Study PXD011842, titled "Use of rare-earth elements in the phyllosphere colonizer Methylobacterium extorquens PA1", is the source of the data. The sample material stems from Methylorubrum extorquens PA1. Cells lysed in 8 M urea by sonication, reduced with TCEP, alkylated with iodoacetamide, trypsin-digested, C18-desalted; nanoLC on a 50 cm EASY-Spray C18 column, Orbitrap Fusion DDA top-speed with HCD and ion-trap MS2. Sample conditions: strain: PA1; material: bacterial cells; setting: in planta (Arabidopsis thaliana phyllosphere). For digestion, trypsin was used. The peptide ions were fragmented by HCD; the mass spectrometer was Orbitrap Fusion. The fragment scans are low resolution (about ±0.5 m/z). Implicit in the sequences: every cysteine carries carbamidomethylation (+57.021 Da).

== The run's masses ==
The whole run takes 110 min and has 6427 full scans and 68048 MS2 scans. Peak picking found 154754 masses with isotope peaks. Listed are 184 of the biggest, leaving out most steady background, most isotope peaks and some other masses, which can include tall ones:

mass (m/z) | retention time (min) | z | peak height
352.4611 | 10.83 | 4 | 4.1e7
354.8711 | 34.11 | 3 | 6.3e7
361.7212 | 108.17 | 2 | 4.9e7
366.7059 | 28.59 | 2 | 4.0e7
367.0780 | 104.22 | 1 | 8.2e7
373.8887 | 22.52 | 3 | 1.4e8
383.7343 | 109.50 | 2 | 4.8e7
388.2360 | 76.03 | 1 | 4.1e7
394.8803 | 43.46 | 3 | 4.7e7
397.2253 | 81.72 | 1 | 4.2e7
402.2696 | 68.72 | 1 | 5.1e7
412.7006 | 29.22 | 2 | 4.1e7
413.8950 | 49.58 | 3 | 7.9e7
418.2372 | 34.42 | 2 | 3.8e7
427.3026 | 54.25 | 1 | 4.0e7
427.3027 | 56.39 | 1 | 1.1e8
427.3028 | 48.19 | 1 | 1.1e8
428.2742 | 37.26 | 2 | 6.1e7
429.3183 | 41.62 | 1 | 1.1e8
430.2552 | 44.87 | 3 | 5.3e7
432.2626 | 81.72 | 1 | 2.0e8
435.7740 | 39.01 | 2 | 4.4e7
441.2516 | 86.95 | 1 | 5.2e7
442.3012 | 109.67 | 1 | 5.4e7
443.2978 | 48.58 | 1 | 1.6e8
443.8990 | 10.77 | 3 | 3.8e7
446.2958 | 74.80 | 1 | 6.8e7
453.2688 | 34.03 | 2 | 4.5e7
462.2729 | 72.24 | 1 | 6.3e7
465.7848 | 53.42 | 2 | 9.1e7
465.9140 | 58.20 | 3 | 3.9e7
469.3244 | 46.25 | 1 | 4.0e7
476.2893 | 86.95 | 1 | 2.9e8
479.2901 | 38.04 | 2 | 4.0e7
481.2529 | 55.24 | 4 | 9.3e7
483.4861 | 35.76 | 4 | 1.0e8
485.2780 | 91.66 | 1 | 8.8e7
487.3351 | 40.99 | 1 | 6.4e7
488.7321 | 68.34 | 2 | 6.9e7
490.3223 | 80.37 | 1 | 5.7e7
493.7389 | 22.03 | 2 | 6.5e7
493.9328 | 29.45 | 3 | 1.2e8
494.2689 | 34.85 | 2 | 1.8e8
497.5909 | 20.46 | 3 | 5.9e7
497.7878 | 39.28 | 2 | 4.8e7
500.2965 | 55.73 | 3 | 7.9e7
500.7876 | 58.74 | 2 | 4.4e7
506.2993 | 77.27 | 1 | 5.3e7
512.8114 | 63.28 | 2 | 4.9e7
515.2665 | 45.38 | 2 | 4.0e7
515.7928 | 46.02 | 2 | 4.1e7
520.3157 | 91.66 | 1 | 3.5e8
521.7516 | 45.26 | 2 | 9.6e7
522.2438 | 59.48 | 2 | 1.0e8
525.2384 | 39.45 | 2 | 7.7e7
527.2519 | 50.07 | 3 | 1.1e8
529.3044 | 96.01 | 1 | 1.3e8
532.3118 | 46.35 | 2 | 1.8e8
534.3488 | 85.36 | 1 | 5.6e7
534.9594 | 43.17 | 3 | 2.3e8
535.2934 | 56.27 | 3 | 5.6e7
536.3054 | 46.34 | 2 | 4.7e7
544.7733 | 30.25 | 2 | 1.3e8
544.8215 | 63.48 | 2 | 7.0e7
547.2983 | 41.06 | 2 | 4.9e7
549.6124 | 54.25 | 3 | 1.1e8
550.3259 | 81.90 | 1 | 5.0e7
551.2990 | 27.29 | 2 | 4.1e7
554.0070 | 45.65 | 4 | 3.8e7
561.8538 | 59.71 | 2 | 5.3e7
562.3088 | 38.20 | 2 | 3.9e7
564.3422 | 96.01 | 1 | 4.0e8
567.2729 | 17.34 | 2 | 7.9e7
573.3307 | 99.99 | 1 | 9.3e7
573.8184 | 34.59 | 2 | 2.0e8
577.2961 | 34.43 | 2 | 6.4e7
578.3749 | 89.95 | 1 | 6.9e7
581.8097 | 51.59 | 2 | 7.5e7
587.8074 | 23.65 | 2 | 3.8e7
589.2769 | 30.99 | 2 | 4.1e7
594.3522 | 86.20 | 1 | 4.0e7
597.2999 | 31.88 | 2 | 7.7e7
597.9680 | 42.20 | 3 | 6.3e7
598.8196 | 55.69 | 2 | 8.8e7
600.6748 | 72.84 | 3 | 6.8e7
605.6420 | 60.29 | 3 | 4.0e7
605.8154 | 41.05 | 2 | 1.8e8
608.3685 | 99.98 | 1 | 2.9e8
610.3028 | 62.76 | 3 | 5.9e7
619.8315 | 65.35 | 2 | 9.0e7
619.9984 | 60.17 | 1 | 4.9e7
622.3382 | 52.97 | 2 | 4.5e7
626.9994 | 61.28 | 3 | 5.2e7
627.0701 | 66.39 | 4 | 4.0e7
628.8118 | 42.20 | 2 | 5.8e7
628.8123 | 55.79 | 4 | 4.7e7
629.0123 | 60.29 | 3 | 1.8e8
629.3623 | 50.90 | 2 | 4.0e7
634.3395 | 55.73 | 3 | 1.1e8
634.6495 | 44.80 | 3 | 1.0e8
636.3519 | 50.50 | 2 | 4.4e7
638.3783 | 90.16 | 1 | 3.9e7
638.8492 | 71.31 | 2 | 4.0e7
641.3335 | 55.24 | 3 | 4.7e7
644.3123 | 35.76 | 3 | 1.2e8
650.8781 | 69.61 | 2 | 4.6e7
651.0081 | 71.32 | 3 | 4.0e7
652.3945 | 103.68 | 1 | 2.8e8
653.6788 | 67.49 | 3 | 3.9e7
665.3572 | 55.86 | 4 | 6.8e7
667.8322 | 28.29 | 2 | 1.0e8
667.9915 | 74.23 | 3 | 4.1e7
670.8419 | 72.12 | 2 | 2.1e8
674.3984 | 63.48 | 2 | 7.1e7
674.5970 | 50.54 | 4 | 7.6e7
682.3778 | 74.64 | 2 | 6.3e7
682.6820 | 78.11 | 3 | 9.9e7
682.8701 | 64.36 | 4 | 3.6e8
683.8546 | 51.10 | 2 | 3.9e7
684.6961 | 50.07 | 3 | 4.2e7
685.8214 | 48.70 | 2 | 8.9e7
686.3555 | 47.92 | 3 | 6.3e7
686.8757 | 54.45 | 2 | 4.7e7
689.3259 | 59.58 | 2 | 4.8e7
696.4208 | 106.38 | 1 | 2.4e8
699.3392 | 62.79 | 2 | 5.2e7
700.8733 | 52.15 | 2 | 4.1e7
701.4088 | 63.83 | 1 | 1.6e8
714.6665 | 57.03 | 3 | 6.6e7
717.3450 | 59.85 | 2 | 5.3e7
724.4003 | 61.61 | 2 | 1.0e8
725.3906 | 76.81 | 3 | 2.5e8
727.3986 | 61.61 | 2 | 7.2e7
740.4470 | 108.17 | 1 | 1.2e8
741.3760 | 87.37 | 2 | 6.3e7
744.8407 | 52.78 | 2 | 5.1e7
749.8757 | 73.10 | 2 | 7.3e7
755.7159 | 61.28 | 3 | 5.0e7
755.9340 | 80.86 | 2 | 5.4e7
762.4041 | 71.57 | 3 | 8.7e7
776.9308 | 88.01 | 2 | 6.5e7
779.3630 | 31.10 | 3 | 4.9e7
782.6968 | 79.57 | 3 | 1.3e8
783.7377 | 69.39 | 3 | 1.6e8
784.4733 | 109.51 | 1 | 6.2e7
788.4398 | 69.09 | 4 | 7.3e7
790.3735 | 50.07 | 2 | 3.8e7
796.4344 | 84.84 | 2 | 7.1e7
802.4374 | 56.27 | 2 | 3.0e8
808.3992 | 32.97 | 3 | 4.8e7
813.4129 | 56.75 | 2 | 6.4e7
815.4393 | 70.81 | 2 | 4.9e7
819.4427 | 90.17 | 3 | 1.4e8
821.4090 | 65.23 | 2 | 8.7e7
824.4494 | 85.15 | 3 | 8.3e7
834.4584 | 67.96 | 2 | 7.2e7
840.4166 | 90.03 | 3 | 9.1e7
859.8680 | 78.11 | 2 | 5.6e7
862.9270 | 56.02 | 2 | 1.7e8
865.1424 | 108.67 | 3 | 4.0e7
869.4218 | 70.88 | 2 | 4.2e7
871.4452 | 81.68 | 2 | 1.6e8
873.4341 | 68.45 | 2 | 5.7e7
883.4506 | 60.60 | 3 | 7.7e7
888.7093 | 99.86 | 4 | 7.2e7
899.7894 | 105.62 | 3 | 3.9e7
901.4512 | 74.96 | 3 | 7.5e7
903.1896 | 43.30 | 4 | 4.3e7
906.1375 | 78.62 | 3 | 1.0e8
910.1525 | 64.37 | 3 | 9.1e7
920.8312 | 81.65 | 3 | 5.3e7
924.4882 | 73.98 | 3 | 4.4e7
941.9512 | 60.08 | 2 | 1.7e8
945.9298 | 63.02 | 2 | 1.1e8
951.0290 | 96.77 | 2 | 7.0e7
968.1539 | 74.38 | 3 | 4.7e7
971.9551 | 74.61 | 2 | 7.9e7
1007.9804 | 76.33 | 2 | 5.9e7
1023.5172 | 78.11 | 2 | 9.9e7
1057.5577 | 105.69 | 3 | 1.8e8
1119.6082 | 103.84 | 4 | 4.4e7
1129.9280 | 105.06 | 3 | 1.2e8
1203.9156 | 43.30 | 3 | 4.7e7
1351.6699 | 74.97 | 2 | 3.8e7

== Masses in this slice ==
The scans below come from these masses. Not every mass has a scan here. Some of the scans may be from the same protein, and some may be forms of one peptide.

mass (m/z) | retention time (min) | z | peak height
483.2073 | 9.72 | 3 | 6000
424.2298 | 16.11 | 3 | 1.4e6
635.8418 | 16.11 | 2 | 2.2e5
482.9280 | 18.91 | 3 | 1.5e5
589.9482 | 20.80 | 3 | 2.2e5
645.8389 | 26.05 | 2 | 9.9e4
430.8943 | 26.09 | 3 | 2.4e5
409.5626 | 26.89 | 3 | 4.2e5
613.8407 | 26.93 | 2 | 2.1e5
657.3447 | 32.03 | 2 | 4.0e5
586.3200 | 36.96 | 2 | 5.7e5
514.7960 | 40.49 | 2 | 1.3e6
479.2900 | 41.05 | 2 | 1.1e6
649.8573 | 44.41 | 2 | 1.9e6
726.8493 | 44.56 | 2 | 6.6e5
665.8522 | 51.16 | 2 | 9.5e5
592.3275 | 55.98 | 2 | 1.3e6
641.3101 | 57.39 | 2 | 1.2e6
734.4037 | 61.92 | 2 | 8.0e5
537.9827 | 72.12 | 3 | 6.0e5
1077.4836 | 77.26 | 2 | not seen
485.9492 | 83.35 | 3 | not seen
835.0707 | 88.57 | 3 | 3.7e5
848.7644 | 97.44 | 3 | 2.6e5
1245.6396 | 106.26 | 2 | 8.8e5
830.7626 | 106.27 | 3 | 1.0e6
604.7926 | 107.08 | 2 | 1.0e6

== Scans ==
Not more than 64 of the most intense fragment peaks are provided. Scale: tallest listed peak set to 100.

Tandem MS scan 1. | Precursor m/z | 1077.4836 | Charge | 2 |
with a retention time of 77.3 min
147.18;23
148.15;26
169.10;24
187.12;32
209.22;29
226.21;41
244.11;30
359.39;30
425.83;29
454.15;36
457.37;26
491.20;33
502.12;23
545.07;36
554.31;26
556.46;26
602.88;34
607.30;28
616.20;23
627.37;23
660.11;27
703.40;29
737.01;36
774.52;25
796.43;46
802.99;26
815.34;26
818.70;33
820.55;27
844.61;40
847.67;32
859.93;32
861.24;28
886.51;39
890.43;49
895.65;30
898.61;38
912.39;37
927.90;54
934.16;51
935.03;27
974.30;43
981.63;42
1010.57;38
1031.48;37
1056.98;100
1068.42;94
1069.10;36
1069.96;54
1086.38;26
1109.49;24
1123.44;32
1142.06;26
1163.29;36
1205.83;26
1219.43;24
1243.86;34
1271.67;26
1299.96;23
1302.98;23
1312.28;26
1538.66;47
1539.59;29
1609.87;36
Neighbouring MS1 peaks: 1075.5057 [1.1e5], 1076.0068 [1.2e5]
Best candidate: GDDKEAWDNIDVTGFMGQR
ID confidence: very likely, 90%
Source protein: Inositol-3-phosphate synthase (BK022_13930, A0A1S1P4I2, Methylorubrum extorquens)
Annotation: y4 at 491.20 | b5 at 545.07 | b6 at 616.20 | a7 at 774.52 | y7 at 796.43 | y15-H2O²⁺ at 861.24 | y8 at 895.65 | y16²⁺ at 934.16 | y9 at 1010.57 | b9 at 1031.48 | precursor-H2O²⁺ at 1068.42 | y10 at 1123.44 | y13 at 1538.66 | y13 iso1 at 1539.59 | y14 at 1609.87

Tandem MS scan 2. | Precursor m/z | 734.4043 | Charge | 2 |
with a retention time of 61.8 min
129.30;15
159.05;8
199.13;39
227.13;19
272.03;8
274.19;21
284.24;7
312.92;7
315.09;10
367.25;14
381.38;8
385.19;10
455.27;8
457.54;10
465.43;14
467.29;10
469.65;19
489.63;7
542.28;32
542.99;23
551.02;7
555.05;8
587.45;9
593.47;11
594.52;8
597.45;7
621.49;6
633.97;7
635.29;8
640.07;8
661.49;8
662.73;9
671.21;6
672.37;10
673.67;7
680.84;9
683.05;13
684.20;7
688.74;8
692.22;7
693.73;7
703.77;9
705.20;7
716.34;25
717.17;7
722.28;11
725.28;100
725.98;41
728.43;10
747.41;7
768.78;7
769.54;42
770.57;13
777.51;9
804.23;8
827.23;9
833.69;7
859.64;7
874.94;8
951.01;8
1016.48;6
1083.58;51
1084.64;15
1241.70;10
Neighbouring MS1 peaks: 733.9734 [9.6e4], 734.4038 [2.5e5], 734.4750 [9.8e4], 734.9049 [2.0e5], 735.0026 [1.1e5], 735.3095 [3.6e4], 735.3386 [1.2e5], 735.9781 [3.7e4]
Best candidate: LIGTPGCPAIVDVR
ID confidence: near certain, 99%
Source protein: Chromate resistance protein (KEC54_08550, A0AAX3WJI0, Methylorubrum extorquens)
Annotation: a2 at 199.13 | b2 at 227.13 | y2 at 274.19 | b3 at 284.24 | b4-H2O at 367.25 | b4 or y7²⁺ at 385.19 | y8²⁺ at 465.43 | y10²⁺ at 542.28 | y12²⁺ at 621.49 | y6 at 672.37 | precursor-H2O²⁺ at 725.28 | y7 at 769.54 | y7 iso1 at 770.57 | y10 at 1083.58 | y10 iso1 at 1084.64 | y12 at 1241.70

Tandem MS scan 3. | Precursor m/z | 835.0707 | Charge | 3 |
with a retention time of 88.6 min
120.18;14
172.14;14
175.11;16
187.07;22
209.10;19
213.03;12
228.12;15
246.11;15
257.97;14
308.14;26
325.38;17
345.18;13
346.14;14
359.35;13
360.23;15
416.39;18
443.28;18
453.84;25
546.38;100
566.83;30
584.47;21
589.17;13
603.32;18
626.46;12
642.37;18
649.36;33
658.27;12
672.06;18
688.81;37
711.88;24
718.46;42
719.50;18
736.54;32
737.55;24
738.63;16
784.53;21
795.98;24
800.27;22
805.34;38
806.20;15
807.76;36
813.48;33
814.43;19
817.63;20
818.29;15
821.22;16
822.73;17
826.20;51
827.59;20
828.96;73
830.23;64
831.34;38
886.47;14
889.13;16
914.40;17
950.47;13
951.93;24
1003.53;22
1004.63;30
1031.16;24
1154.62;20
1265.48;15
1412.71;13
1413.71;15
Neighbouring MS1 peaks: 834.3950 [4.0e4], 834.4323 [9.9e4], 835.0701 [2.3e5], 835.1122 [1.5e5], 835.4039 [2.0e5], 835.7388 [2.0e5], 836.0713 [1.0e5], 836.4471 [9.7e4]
Best candidate: HAVPMLSLGNAFADEDVDEFVAR
ID confidence: near certain, 99%
Source protein: DNA ligase (ligA, A9VWA4, Methylorubrum extorquens)
Annotation: imm. F at 120.18 | y1 at 175.11 | b2 at 209.10 | y2-H2O at 228.12 | y2 at 246.11 | b3 at 308.14 | b6²⁺ at 325.38 | y3 at 345.18 | b9²⁺ at 453.84 | b11²⁺ at 546.38 | y5-H2O at 603.32 | b6 at 649.36 | b7-H2O or y6-H2O at 718.46 | y6 or b7 at 736.54 | b16-H2O²⁺ at 826.20 | y8 at 950.47 | b10-NH3 at 1003.53 | y11 at 1265.48 | y12 at 1412.71

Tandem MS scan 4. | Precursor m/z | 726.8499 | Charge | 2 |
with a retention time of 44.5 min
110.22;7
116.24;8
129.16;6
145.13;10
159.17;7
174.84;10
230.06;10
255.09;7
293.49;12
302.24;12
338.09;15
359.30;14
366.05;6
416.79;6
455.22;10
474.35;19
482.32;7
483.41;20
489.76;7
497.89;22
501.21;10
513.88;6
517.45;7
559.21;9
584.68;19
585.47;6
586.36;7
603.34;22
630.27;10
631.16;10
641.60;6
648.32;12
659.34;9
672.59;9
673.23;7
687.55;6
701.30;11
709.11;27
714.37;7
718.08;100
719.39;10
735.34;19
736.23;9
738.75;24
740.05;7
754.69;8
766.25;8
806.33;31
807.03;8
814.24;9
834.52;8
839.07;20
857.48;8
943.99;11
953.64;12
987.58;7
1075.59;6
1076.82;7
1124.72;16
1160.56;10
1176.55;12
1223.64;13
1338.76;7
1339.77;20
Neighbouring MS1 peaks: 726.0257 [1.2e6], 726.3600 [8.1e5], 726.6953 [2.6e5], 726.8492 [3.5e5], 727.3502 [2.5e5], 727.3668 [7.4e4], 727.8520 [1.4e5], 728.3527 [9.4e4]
Best candidate: QTVGNFASMSASPR
ID confidence: near certain, 99%
Source protein: Tol-Pal system protein TolB (tolB, A0AAX3WHL1, Methylorubrum extorquens)
Annotation: b2 at 230.06 | y2-NH3 at 255.09 | y3 at 359.30 | b5-H2O at 482.32 | b5-NH3 at 483.41 | y5 at 517.45 | b6-NH3 or y6-H2O at 630.27 | y6 at 648.32 | b7-NH3 at 701.30 | precursor-H2O²⁺ at 718.08 | y7 at 735.34 | y7 iso1 at 736.23 | y8 at 806.33 | y9 at 953.64 | y11 at 1124.72 | y12 at 1223.64

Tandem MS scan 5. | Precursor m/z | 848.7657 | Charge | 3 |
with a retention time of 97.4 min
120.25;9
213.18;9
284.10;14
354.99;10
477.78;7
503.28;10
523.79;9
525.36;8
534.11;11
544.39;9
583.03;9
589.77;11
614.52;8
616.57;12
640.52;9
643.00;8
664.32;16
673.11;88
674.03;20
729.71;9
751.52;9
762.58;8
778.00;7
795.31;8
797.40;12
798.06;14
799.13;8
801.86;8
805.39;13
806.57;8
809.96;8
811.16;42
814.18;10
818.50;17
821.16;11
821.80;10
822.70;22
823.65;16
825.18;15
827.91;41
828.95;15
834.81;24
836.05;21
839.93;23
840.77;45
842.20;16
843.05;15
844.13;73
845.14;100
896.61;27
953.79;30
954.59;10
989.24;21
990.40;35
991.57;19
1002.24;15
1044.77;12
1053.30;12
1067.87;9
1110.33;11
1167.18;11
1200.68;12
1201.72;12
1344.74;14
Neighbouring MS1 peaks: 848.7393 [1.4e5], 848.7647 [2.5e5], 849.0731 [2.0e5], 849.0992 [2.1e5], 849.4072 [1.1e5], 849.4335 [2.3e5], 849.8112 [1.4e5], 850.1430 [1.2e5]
Best candidate: DRLFETLDPLPGEAMQDLSLGAR
ID confidence: very likely, 90%
Source protein: DNA ligase (ligA, A9VWA4, Methylorubrum extorquens)
Annotation: imm. F at 120.25 | y5 at 503.28 | b9²⁺ at 544.39 | y6 at 616.57 | b11-H2O²⁺ at 640.52 | y13²⁺ at 673.11 | y14²⁺ at 729.71 | y9 or b8 at 990.40 | b10 at 1200.68 | y13 at 1344.74

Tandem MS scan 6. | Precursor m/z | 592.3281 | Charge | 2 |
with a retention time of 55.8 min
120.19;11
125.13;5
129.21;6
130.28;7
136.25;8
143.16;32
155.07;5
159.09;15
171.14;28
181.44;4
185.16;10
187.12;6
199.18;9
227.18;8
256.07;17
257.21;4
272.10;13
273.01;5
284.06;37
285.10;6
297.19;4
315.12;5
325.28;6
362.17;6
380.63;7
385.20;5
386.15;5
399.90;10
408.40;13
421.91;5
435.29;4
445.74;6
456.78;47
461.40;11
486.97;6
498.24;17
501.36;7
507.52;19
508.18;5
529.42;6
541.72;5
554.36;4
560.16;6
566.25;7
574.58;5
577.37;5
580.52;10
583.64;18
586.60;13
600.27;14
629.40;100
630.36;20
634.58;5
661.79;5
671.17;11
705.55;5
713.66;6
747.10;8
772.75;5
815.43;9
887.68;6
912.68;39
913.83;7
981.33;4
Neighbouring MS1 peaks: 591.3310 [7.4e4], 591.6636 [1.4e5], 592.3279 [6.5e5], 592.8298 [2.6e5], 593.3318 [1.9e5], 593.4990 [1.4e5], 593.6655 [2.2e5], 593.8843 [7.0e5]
Best candidate: GITPWPAVGSAK
ID confidence: near certain, 99%
Source protein: Inositol-3-phosphate synthase (BK022_13930, A0A1S1P4I2, Methylorubrum extorquens)
Annotation: y1-H2O at 129.21 | a2 at 143.16 | imm. W at 159.09 | b2 at 171.14 | b3 at 272.10 | y4 at 362.17 | y8²⁺ at 408.40 | y9²⁺ at 456.78 | y5 at 461.40 | y10²⁺ at 507.52 | precursor-H2O²⁺ at 583.64 | y7 at 629.40 | y7 iso1 at 630.36 | b7-H2O at 705.55 | y8 at 815.43 | y9 at 912.68 | y9 iso1 at 913.83

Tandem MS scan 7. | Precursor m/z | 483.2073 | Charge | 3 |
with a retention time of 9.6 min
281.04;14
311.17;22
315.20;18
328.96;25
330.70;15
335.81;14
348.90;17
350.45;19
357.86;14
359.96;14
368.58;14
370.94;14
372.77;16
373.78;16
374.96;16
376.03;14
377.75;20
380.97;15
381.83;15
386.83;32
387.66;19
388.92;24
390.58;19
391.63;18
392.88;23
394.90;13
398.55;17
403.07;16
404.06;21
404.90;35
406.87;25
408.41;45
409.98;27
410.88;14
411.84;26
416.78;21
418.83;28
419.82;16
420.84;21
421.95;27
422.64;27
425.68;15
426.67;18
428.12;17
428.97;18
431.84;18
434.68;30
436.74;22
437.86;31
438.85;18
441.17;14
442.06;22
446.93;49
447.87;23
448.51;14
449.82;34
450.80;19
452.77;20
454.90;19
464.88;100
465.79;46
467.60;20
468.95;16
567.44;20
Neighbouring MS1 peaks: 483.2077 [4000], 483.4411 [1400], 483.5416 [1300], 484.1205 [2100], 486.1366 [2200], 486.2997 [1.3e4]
Best candidate: not identified

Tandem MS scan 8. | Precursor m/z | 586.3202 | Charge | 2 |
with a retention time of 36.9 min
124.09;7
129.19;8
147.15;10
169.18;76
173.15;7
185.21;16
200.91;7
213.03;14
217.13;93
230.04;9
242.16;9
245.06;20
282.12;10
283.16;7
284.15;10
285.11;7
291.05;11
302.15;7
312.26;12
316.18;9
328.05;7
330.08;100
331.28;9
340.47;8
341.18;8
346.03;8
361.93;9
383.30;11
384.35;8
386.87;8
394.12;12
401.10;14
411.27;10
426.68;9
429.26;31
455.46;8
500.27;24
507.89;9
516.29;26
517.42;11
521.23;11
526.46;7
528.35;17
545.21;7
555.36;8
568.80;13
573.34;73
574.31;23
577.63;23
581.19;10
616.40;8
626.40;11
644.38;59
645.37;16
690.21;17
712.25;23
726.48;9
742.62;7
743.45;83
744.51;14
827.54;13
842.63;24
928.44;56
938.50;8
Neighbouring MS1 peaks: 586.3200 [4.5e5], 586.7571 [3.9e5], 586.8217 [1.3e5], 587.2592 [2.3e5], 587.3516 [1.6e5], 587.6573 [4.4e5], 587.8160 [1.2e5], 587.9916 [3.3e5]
Best candidate: TDLVVAGPGAGSK
ID confidence: near certain, 99%
Source protein: DNA ligase (ligA, A9VWA4, Methylorubrum extorquens)
Annotation: y1-H2O at 129.19 | y1 at 147.15 | b2 at 217.13 | a3 at 302.15 | b3-H2O at 312.26 | b3 at 330.08 | b4-H2O at 411.27 | b4 at 429.26 | a5 at 500.27 | y6 at 516.29 | y6 iso1 at 517.42 | b5 at 528.35 | y7-H2O at 555.36 | y7 at 573.34 | y7 iso1 at 574.31 | precursor-H2O²⁺ at 577.63 | y8-H2O at 626.40 | y8 at 644.38 | y8 iso1 at 645.37 | y9 at 743.45 | y9 iso1 at 744.51 | y10 at 842.63 | b11 at 938.50

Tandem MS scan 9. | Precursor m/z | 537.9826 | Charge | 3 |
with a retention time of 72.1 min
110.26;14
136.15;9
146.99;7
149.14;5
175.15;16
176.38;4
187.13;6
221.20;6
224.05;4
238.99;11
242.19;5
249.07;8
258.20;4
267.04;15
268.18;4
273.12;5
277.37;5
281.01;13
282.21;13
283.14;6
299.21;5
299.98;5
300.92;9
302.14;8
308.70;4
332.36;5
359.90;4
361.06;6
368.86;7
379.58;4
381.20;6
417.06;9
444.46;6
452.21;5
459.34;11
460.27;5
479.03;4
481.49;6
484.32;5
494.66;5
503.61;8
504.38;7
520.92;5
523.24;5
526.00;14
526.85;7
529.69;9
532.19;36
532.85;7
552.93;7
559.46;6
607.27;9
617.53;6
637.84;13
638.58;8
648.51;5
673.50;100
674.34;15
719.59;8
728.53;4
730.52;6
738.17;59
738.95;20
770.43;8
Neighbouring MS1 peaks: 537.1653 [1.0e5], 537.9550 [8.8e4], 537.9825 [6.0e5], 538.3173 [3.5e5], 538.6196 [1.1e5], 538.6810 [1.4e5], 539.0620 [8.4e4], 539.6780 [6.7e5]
Best candidate: HEAGLVYLLTALRR
ID confidence: near certain, 99%
Source protein: PepSY domain-containing protein (KEC54_08230, A0AAX3WLF5, Methylorubrum extorquens)
Annotation: imm. Y at 136.15 | y1 at 175.15 | a2 at 238.99 | b2 at 267.04 | precursor-H2O³⁺ at 532.19 | y9²⁺ at 552.93 | b6 at 607.27 | y11²⁺ at 637.84 | y12²⁺ at 673.50 | y13²⁺ at 738.17 | b7 at 770.43

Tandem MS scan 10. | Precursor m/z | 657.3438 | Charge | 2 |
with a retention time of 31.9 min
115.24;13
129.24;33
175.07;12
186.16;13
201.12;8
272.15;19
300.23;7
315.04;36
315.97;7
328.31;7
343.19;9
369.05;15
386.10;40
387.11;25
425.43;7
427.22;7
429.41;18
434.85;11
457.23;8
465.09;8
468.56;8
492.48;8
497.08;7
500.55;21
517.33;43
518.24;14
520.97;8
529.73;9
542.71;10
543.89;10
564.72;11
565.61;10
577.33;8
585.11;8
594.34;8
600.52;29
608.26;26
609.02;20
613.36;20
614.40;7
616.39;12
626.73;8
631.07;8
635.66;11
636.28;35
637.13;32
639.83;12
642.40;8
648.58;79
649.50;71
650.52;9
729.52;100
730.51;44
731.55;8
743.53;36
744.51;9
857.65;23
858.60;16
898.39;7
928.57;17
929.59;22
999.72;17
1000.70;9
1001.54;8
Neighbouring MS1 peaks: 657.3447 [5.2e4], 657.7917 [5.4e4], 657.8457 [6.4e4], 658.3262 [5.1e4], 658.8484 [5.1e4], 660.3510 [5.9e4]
Best candidate: (carb)-AAEAAKPDAGTLR
ID confidence: very likely, 85%
Source protein: Methanol oxidation protein MxaJ (mxaJ, A0A2N9AKP6, Methylorubrum extorquens)
Annotation: b1 at 115.24 | y1 at 175.07 | b2 at 186.16 | b3 at 315.04 | b4 at 386.10 | b5 at 457.23 | y9²⁺ at 465.09 | y10²⁺ at 500.55 | y5 at 517.33 | y5 iso1 at 518.24 | y12²⁺ at 600.52 | precursor-H2O²⁺ at 648.58 | y7 at 729.52 | y7 iso1 at 730.51 | y8 at 857.65 | y9 at 928.57 | y10 at 999.72 | y10 iso1 at 1000.70

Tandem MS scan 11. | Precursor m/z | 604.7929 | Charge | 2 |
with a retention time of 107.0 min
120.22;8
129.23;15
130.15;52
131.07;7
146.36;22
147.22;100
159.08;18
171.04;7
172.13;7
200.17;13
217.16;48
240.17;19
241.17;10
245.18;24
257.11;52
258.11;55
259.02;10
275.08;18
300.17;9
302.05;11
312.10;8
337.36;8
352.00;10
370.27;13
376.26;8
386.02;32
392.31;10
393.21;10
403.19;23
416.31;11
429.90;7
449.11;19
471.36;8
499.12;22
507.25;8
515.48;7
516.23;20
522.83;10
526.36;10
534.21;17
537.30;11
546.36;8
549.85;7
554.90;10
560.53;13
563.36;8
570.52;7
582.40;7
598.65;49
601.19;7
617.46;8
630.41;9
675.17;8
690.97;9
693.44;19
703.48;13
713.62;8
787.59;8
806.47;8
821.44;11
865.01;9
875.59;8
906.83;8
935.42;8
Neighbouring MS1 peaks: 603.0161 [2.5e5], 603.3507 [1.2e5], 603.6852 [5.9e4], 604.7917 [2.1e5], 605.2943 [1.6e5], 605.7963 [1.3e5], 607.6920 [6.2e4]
Best candidate: MLFDWLGAQQ
ID confidence: near certain, 99%
Source protein: Inositol-3-phosphate synthase (BK022_13930, A0A1S1P4I2, Methylorubrum extorquens)
Annotation: imm. F at 120.22 | y1 at 147.22 | imm. W at 159.08 | a2 at 217.16 | b2 at 245.18 | y2-H2O at 257.11 | y2-NH3 at 258.11 | y2 at 275.08 | b3 at 392.31 | y4 at 403.19 | b4 at 507.25 | y5 at 516.23 | b5-H2O at 675.17 | b5 at 693.44 | b6 at 806.47

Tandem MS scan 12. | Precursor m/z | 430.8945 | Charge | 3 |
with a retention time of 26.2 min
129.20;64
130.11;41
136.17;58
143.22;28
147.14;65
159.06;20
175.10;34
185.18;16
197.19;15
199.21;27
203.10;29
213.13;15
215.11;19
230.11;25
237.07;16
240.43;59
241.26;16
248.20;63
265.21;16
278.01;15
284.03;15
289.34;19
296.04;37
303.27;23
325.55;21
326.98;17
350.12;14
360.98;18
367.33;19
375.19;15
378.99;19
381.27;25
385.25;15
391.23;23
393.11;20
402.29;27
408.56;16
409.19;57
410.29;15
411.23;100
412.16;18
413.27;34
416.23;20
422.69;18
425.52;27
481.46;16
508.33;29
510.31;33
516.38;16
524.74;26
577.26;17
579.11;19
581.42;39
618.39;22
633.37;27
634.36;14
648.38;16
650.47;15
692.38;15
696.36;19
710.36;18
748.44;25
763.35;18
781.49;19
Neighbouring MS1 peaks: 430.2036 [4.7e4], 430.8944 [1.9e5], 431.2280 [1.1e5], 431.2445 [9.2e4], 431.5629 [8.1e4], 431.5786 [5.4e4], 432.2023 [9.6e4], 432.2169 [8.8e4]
Best candidate: TGHLVSDAVYTK
ID confidence: near certain, 99%
Source protein: Tol-Pal system protein TolB (tolB, A0AAX3WHL1, Methylorubrum extorquens)
Annotation: y1-H2O at 129.20 | imm. Y at 136.17 | y1 at 147.14 | b2 at 159.06 | y2 at 248.20 | b3 at 296.04 | a4 at 381.27 | b8²⁺ or b4-H2O at 391.23 | b4 at 409.19 | b4 iso1 at 410.29 | y3 at 411.23 | y3 iso1 at 412.16 | b5 at 508.33 | y4 at 510.31 | y5 at 581.42 | b7-H2O at 692.38 | y6 at 696.36 | b7 at 710.36 | b8-H2O at 763.35 | b8 at 781.49

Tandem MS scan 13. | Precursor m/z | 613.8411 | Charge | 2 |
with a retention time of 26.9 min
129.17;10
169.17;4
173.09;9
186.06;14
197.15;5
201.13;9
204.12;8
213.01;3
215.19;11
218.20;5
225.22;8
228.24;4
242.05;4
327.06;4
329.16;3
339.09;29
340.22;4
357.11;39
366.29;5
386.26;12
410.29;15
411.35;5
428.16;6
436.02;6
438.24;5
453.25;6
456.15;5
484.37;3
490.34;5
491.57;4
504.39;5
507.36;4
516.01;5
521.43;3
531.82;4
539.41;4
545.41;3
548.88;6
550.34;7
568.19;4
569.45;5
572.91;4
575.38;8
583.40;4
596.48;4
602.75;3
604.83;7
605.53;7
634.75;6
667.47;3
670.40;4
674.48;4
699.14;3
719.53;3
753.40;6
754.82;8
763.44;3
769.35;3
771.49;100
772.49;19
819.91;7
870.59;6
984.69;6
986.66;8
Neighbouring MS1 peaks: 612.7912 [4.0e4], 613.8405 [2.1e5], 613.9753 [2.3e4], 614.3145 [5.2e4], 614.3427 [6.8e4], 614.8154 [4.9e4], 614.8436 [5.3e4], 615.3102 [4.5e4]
Best candidate: ELNVPVAGKDGK
ID confidence: near certain, 99%
Source protein: Inositol-3-phosphate synthase (BK022_13930, A0A1S1P4I2, Methylorubrum extorquens)
Annotation: y1-H2O at 129.17 | y2-H2O at 186.06 | y2 at 204.12 | a2 at 215.19 | b2-H2O at 225.22 | b3-H2O at 339.09 | b3 at 357.11 | y8²⁺ at 386.26 | b4-H2O at 438.24 | b4 at 456.15 | y5 at 504.39 | y6 at 575.38 | y7 at 674.48 | y8-H2O at 753.40 | b8-NH3 at 763.44 | y8 at 771.49 | y8 iso1 at 772.49 | y9 at 870.59 | y10 at 984.69

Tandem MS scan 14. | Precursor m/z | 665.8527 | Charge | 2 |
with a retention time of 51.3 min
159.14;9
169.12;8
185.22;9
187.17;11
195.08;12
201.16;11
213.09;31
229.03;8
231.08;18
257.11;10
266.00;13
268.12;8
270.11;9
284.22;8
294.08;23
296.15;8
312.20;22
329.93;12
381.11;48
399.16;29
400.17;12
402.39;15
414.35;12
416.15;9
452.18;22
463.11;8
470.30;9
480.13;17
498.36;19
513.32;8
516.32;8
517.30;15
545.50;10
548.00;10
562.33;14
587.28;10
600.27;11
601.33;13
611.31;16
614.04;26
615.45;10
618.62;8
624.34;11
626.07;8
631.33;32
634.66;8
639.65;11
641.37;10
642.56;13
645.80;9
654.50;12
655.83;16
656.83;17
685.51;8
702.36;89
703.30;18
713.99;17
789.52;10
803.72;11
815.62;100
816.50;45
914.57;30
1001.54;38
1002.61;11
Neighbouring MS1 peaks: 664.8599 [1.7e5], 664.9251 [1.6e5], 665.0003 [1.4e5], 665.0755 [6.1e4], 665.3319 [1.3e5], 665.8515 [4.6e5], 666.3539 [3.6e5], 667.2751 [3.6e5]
Best candidate: ETVSVIANDLNR
ID confidence: near certain, 99%
Source protein: Inositol-3-phosphate synthase (BK022_13930, A0A1S1P4I2, Methylorubrum extorquens)
Annotation: b2-H2O at 213.09 | b2 at 231.08 | b3-H2O at 312.20 | b4-H2O at 399.16 | y3 at 402.39 | b5-H2O at 498.36 | b5 at 516.32 | y4 at 517.30 | y11²⁺ or a6 at 601.33 | b6-H2O at 611.31 | y5 at 631.33 | precursor-H2O²⁺ at 656.83 | y6 at 702.36 | y6 iso1 at 703.30 | y7 at 815.62 | y7 iso1 at 816.50 | y8 at 914.57 | y9 at 1001.54 | y9 iso1 at 1002.61

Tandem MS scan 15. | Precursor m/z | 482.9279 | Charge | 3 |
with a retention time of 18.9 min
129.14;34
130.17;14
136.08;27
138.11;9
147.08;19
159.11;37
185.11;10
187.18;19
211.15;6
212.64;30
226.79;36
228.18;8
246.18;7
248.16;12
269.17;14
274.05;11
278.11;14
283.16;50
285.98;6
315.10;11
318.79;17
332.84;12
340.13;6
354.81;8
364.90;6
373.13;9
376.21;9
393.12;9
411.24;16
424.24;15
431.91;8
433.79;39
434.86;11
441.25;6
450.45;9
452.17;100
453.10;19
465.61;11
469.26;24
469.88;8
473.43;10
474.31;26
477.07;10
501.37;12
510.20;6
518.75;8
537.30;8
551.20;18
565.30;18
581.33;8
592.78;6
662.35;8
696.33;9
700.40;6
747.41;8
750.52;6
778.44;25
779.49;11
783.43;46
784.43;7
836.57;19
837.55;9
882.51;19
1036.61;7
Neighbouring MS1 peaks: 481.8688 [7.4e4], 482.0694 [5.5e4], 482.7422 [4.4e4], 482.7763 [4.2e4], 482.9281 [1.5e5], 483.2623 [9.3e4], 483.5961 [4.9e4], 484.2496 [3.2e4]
Against scan 12, this peptide measures about 156.10 Da heavier. Recurring here: that scan's y1, y2, y3, y4, y5 and y6. Moved by the same mass: scan 12's b2 to 315.10 (b3 here), b3 to 452.17 (b4 here), b4 to 565.30 (b5 here).
Best candidate: RTGHLVSDAVYTK
ID confidence: near certain, 99%
Source protein: Tol-Pal system protein TolB (tolB, A0AAX3WHL1, Methylorubrum extorquens)
Annotation: a1 or y1-H2O at 129.14 | imm. Y at 136.08 | y1 at 147.08 | b4²⁺ at 226.79 | y2 at 248.16 | b5²⁺ at 283.16 | b3 at 315.10 | b6²⁺ at 332.84 | b7²⁺ at 376.21 | y3 at 411.24 | a4 at 424.24 | b8²⁺ at 433.79 | b4 at 452.17 | b4 iso1 at 453.10 | b9²⁺ at 469.26 | precursor-H2O³⁺ at 477.07 | y4 at 510.20 | b10²⁺ at 518.75 | a5 at 537.30 | b5 at 565.30 | y5 at 581.33 | y6 at 696.33 | y7 at 783.43 | y7 iso1 at 784.43 | y8 at 882.51 | b10 at 1036.61

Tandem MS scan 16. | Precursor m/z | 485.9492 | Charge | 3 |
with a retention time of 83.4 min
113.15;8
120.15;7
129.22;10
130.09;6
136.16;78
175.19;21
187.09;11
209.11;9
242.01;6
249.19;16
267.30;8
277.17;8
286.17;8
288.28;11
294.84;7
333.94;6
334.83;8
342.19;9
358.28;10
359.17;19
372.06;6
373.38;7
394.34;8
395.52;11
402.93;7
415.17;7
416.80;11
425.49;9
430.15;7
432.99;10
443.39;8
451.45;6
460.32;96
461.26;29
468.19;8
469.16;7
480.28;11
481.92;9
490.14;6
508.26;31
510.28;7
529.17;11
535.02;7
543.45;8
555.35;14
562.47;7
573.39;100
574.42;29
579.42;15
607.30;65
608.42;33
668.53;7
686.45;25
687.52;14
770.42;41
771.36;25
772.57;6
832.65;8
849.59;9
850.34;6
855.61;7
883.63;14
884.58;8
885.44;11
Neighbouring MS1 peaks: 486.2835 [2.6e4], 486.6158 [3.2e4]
Against scan 9, this peptide measures about 156.10 Da lighter. Shared peaks include scan 9's b6, b7 and y1.
Best candidate: HEAGLVYLLTALR
ID confidence: near certain, 99%
Source protein: PepSY domain-containing protein (KEC54_08230, A0AAX3WLF5, Methylorubrum extorquens)
Annotation: imm. Y at 136.16 | y1 at 175.19 | b2-H2O at 249.19 | y2 at 288.28 | y6-H2O²⁺ at 334.83 | y3 at 359.17 | y7²⁺ at 425.49 | y4-NH3 at 443.39 | y4 at 460.32 | y4 iso1 at 461.26 | b5 at 508.26 | y5-H2O at 555.35 | y5 at 573.39 | y5 iso1 at 574.42 | b6 at 607.30 | b6 iso1 at 608.42 | y6-H2O at 668.53 | y6 at 686.45 | y6 iso1 at 687.52 | b7 at 770.42 | b7 iso1 at 771.36 | y7 at 849.59 | b8 at 883.63 | b8 iso1 at 884.58

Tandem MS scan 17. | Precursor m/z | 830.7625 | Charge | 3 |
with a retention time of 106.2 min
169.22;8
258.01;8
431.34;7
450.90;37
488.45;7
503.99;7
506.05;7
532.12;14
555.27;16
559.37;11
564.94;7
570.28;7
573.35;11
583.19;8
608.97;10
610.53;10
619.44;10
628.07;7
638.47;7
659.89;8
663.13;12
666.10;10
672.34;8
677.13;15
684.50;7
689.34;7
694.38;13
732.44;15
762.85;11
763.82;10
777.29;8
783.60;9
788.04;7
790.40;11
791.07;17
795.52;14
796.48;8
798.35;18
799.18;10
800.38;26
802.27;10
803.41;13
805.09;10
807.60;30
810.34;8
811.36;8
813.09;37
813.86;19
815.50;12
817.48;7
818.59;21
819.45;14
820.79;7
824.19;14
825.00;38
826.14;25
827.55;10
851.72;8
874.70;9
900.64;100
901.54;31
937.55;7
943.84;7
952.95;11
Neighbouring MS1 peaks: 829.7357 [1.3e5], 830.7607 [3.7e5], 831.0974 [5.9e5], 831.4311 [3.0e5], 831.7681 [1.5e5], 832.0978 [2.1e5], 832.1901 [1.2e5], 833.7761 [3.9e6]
Best candidate: SGVPYANFTPSIAADVPALMELAR
ID confidence: very likely, 90%
Source protein: Inositol-3-phosphate synthase (BK022_13930, A0A1S1P4I2, Methylorubrum extorquens)
Annotation: y8²⁺ at 450.90 | y4 at 488.45 | b12-H2O²⁺ at 608.97 | y5 at 619.44 | b7-NH3 at 672.34 | b7 at 689.34 | y6 at 732.44 | y7 at 803.41 | precursor-H2O³⁺ at 825.00 | y8 at 900.64 | b9 at 937.55

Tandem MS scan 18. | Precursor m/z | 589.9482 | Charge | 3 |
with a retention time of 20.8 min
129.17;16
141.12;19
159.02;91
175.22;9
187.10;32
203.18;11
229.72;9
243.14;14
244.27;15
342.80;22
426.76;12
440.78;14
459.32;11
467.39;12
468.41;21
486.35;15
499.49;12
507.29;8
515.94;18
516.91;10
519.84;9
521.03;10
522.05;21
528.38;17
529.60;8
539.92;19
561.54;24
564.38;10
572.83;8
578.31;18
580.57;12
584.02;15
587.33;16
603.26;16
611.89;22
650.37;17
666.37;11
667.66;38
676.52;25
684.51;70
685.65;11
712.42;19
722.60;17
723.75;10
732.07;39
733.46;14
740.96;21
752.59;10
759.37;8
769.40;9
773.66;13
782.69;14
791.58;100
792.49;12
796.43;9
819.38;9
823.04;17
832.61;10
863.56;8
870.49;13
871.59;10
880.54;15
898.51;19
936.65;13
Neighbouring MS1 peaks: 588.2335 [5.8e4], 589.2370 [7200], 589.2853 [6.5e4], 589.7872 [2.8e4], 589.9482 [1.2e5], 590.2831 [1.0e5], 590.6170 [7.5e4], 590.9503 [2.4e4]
Best candidate: DATEETHNWPTNKPK
ID confidence: near certain, 99%
Source protein: Chromate resistance protein (KEC54_08550, A0AAX3WJI0, Methylorubrum extorquens)
Annotation: y1-H2O at 129.17 | imm. W at 159.02 | b2 at 187.10 | y2 at 244.27 | y4 at 486.35 | y9²⁺ at 561.54 | y5 at 587.33 | y10²⁺ at 611.89 | y11²⁺ at 676.52 | y6 at 684.51 | y6 iso1 at 685.65 | y12-H2O²⁺ at 732.07 | y12²⁺ at 740.96 | y13²⁺ at 791.58 | y7 at 870.49 | b8 at 898.51

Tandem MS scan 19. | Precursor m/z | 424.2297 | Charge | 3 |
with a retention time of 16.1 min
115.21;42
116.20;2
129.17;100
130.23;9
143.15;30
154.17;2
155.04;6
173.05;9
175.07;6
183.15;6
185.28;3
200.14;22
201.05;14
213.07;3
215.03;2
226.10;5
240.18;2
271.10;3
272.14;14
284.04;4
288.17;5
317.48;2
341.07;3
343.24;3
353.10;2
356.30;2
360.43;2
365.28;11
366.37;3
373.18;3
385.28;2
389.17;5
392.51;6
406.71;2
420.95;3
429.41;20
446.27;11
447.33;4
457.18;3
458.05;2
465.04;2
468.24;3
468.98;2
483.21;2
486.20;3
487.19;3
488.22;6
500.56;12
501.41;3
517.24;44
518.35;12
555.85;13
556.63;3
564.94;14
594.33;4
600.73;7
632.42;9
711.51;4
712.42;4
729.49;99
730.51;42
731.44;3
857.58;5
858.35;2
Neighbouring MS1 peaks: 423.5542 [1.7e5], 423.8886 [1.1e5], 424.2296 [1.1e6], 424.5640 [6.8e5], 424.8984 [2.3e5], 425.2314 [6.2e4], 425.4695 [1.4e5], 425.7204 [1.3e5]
Against scan 10, the neutral mass is about 43.01 Da lighter. Recurring here: that scan's y1, y5, y7, y8 and y10²⁺. Shifted by that mass: that scan's b2 to 143.15, b3 to 272.14, b4 to 343.24.
Best candidate: AAEAAKPDAGTLR
ID confidence: near certain, 99%
Source protein: Methanol oxidation protein MxaJ (mxaJ, A0A2N9AKP6, Methylorubrum extorquens)
Annotation: a2 at 115.21 | b2 at 143.15 | y1 at 175.07 | b3 at 272.14 | y2 at 288.17 | b4 at 343.24 | y7²⁺ at 365.28 | y3 at 389.17 | y8²⁺ at 429.41 | y4 at 446.27 | y4 iso1 at 447.33 | y10²⁺ at 500.56 | y5 at 517.24 | y5 iso1 at 518.35 | y11-H2O²⁺ at 555.85 | y11²⁺ at 564.94 | y6 at 632.42 | y7 at 729.49 | y7 iso1 at 730.51 | y8 at 857.58

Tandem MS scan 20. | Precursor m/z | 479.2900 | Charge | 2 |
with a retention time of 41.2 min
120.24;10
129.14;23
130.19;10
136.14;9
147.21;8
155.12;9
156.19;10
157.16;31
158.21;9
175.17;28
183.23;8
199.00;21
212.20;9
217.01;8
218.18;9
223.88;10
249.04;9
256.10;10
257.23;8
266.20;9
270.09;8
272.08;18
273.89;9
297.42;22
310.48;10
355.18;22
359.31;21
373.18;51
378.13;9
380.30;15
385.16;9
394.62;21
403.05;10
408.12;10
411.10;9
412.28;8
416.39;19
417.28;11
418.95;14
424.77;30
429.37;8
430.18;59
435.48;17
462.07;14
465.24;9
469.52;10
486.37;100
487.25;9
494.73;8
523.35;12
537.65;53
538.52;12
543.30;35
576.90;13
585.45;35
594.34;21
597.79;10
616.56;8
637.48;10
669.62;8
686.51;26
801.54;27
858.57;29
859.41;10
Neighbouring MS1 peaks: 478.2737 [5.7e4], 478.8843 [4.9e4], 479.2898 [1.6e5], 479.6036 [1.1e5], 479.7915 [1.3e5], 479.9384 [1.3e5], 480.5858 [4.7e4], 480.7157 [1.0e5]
Best candidate: VGDTVIVVR
ID confidence: near certain, 99%
Source protein: DNA ligase (ligA, A9VWA4, Methylorubrum extorquens)
Annotation: a2 at 129.14 | b2 at 157.16 | y1 at 175.17 | b3 at 272.08 | b4-H2O at 355.18 | b4 at 373.18 | y8²⁺ at 430.18 | y4 at 486.37 | y4 iso1 at 487.25 | y5 at 585.45 | y6 at 686.51 | y7 at 801.54 | y8 at 858.57 | y8 iso1 at 859.41

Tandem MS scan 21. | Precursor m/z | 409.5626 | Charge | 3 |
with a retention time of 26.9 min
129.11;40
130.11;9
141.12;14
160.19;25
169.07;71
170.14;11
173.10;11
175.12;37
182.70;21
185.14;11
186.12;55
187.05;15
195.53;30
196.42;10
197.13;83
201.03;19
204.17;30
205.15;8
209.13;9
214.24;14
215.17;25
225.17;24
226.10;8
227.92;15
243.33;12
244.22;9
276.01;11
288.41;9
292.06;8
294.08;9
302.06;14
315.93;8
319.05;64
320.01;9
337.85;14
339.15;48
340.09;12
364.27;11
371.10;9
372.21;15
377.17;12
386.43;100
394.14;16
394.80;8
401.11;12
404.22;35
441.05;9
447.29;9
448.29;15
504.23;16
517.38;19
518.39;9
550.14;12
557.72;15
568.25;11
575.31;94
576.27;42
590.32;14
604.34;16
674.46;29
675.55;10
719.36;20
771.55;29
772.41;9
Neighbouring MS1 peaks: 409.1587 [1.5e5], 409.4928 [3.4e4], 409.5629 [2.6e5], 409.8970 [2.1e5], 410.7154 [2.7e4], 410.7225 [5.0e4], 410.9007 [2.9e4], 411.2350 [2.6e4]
Same neutral mass as scan 13, in a different charge state and at about the same time. Recurring here: scan 13's y2, y5, y6, y7, y8 and y8²⁺.
Best candidate: ELNVPVAGKDGK
ID confidence: near certain, 99%
Source protein: Inositol-3-phosphate synthase (BK022_13930, A0A1S1P4I2, Methylorubrum extorquens)
Annotation: y1-H2O at 129.11 | y2-H2O at 186.12 | y2 at 204.17 | a2 at 215.17 | b2-H2O at 225.17 | y6²⁺ at 288.41 | y3 at 319.05 | y7²⁺ at 337.85 | b3-H2O at 339.15 | y8²⁺ at 386.43 | y4 at 447.29 | y5 at 504.23 | y6 at 575.31 | y6 iso1 at 576.27 | y7 at 674.46 | y7 iso1 at 675.55 | y8 at 771.55 | y8 iso1 at 772.41

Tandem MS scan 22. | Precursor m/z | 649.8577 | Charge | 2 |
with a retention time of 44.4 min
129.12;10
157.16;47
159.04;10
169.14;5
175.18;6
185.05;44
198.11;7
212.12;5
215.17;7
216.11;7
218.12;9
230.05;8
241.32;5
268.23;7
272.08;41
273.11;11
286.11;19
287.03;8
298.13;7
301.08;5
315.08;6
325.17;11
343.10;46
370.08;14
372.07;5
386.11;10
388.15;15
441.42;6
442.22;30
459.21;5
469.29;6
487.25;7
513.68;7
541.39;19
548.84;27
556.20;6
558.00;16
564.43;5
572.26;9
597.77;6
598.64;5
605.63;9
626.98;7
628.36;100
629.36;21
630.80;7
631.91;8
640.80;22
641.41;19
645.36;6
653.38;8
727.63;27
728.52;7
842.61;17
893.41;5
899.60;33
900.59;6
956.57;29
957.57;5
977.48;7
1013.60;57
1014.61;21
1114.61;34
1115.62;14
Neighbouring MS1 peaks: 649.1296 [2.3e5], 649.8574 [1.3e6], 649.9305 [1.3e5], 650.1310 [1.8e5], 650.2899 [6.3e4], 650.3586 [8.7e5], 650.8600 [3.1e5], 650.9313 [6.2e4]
Best candidate: ALTGGGDVSVVAPR
ID confidence: near certain, 99%
Source protein: Tol-Pal system protein TolB (tolB, A0AAX3WHL1, Methylorubrum extorquens)
Annotation: a2 at 157.16 | y1 at 175.18 | b2 at 185.05 | b3-H2O at 268.23 | y2 at 272.08 | b3 at 286.11 | a4 at 315.08 | b4-H2O or y3-H2O at 325.17 | y3 or b4 at 343.10 | y4 at 442.22 | y5 at 541.39 | y12-H2O²⁺ at 548.84 | y12²⁺ at 558.00 | b7 at 572.26 | y6 at 628.36 | y6 iso1 at 629.36 | precursor-H2O²⁺ at 640.80 | b8-H2O at 653.38 | y7 at 727.63 | y7 iso1 at 728.52 | y8 at 842.61 | y9 at 899.60 | y9 iso1 at 900.59 | y10 or b11 at 956.57 | y11 at 1013.60 | y11 iso1 at 1014.61 | y12 at 1114.61 | y12 iso1 at 1115.62

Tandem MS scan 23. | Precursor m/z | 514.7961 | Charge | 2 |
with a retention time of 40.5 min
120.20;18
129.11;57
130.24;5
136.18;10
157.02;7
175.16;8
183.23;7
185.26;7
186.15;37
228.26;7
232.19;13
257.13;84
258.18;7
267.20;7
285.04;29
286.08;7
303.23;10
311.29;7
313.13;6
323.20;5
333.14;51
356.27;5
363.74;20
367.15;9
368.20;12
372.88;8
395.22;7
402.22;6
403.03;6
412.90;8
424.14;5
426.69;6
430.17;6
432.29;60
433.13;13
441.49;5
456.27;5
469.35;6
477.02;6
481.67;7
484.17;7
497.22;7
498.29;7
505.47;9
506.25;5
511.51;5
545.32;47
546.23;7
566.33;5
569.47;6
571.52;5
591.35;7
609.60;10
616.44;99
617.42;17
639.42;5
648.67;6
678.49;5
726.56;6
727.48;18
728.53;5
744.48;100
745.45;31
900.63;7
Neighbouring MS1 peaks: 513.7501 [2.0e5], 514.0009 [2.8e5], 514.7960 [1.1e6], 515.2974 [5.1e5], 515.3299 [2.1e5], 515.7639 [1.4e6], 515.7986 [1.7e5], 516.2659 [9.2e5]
Best candidate: GAGVQALVTGR
ID confidence: near certain, 99%
Source protein: Tol-Pal system protein TolB (tolB, A0AAX3WHL1, Methylorubrum extorquens)
Annotation: b2 at 129.11 | y1 at 175.16 | b3 at 186.15 | y2 at 232.19 | b4-H2O at 267.20 | b4 at 285.04 | y3 at 333.14 | y7-H2O²⁺ at 363.74 | y7²⁺ at 372.88 | b5-H2O at 395.22 | y4 at 432.29 | y4 iso1 at 433.13 | a6 at 456.27 | y5 at 545.32 | y5 iso1 at 546.23 | y6 at 616.44 | y6 iso1 at 617.42 | b8-H2O at 678.49 | y7-NH3 at 727.48 | y7-NH3 iso1 at 728.53 | y7 at 744.48 | y7 iso1 at 745.45 | y9 at 900.63

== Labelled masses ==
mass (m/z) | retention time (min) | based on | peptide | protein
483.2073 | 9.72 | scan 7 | unlabelled | -
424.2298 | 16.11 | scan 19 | AAEAAKPDAGTLR | mxaJ
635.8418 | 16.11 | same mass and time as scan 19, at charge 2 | AAEAAKPDAGTLR | mxaJ
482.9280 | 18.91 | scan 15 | RTGHLVSDAVYTK | tolB
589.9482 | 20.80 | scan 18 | DATEETHNWPTNKPK | Chromate resistance protein (A0AAX3WJI0)
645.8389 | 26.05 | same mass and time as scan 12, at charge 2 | TGHLVSDAVYTK | tolB
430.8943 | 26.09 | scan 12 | TGHLVSDAVYTK | tolB
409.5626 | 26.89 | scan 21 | ELNVPVAGKDGK | Inositol-3-phosphate synthase (A0A1S1P4I2)
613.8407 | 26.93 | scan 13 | ELNVPVAGKDGK | Inositol-3-phosphate synthase (A0A1S1P4I2)
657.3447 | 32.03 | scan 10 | (carb)-AAEAAKPDAGTLR | mxaJ
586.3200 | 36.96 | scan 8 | TDLVVAGPGAGSK | ligA
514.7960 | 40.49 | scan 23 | GAGVQALVTGR | tolB
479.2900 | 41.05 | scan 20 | VGDTVIVVR | ligA
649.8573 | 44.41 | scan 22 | ALTGGGDVSVVAPR | tolB
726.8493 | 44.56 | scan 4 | QTVGNFASMSASPR | tolB
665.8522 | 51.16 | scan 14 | ETVSVIANDLNR | Inositol-3-phosphate synthase (A0A1S1P4I2)
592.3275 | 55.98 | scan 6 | GITPWPAVGSAK | Inositol-3-phosphate synthase (A0A1S1P4I2)
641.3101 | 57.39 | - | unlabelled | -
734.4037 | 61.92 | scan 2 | LIGTPGCPAIVDVR | Chromate resistance protein (A0AAX3WJI0)
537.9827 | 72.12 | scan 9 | HEAGLVYLLTALRR | PepSY domain-containing protein (A0AAX3WLF5)
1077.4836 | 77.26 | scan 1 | GDDKEAWDNIDVTGFMGQR | Inositol-3-phosphate synthase (A0A1S1P4I2)
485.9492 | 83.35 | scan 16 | HEAGLVYLLTALR | PepSY domain-containing protein (A0AAX3WLF5)
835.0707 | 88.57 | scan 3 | HAVPMLSLGNAFADEDVDEFVAR | ligA
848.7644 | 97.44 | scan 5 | DRLFETLDPLPGEAMQDLSLGAR | ligA
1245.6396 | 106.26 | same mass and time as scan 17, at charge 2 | SGVPYANFTPSIAADVPALMELAR | Inositol-3-phosphate synthase (A0A1S1P4I2)
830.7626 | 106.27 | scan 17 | SGVPYANFTPSIAADVPALMELAR | Inositol-3-phosphate synthase (A0A1S1P4I2)
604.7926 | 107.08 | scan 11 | MLFDWLGAQQ | Inositol-3-phosphate synthase (A0A1S1P4I2)

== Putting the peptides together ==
- Scans 1, 6, 11, 13, 14, 17 and 21: 6 peptides of Inositol-3-phosphate synthase (BK022_13930, A0A1S1P4I2, Methylorubrum extorquens). These scans cover residues 93-104, 122-133, 192-227, 304-322 and 388-397 of its 397 residues.
- Scans 2 and 18: 2 peptides of Chromate resistance protein (KEC54_08550, A0AAX3WJI0, Methylorubrum extorquens). These scans cover residues 15-28 and 259-273 of its 276 residues.
- Scans 3, 5, 8 and 20: 4 peptides of DNA ligase (ligA, A9VWA4, Methylorubrum extorquens). These scans cover residues 89-111, 397-405, 628-650 and 778-790 of its 814 residues.
- Scans 4, 12, 15, 22 and 23: 5 peptides of Tol-Pal system protein TolB (tolB, A0AAX3WHL1, Methylorubrum extorquens). These scans cover residues 104-114, 152-164, 204-217 and 249-262 of its 446 residues.
- Scans 9 and 16: 2 peptides of PepSY domain-containing protein (KEC54_08230, A0AAX3WLF5, Methylorubrum extorquens). These scans cover residues 146-159 of its 179 residues.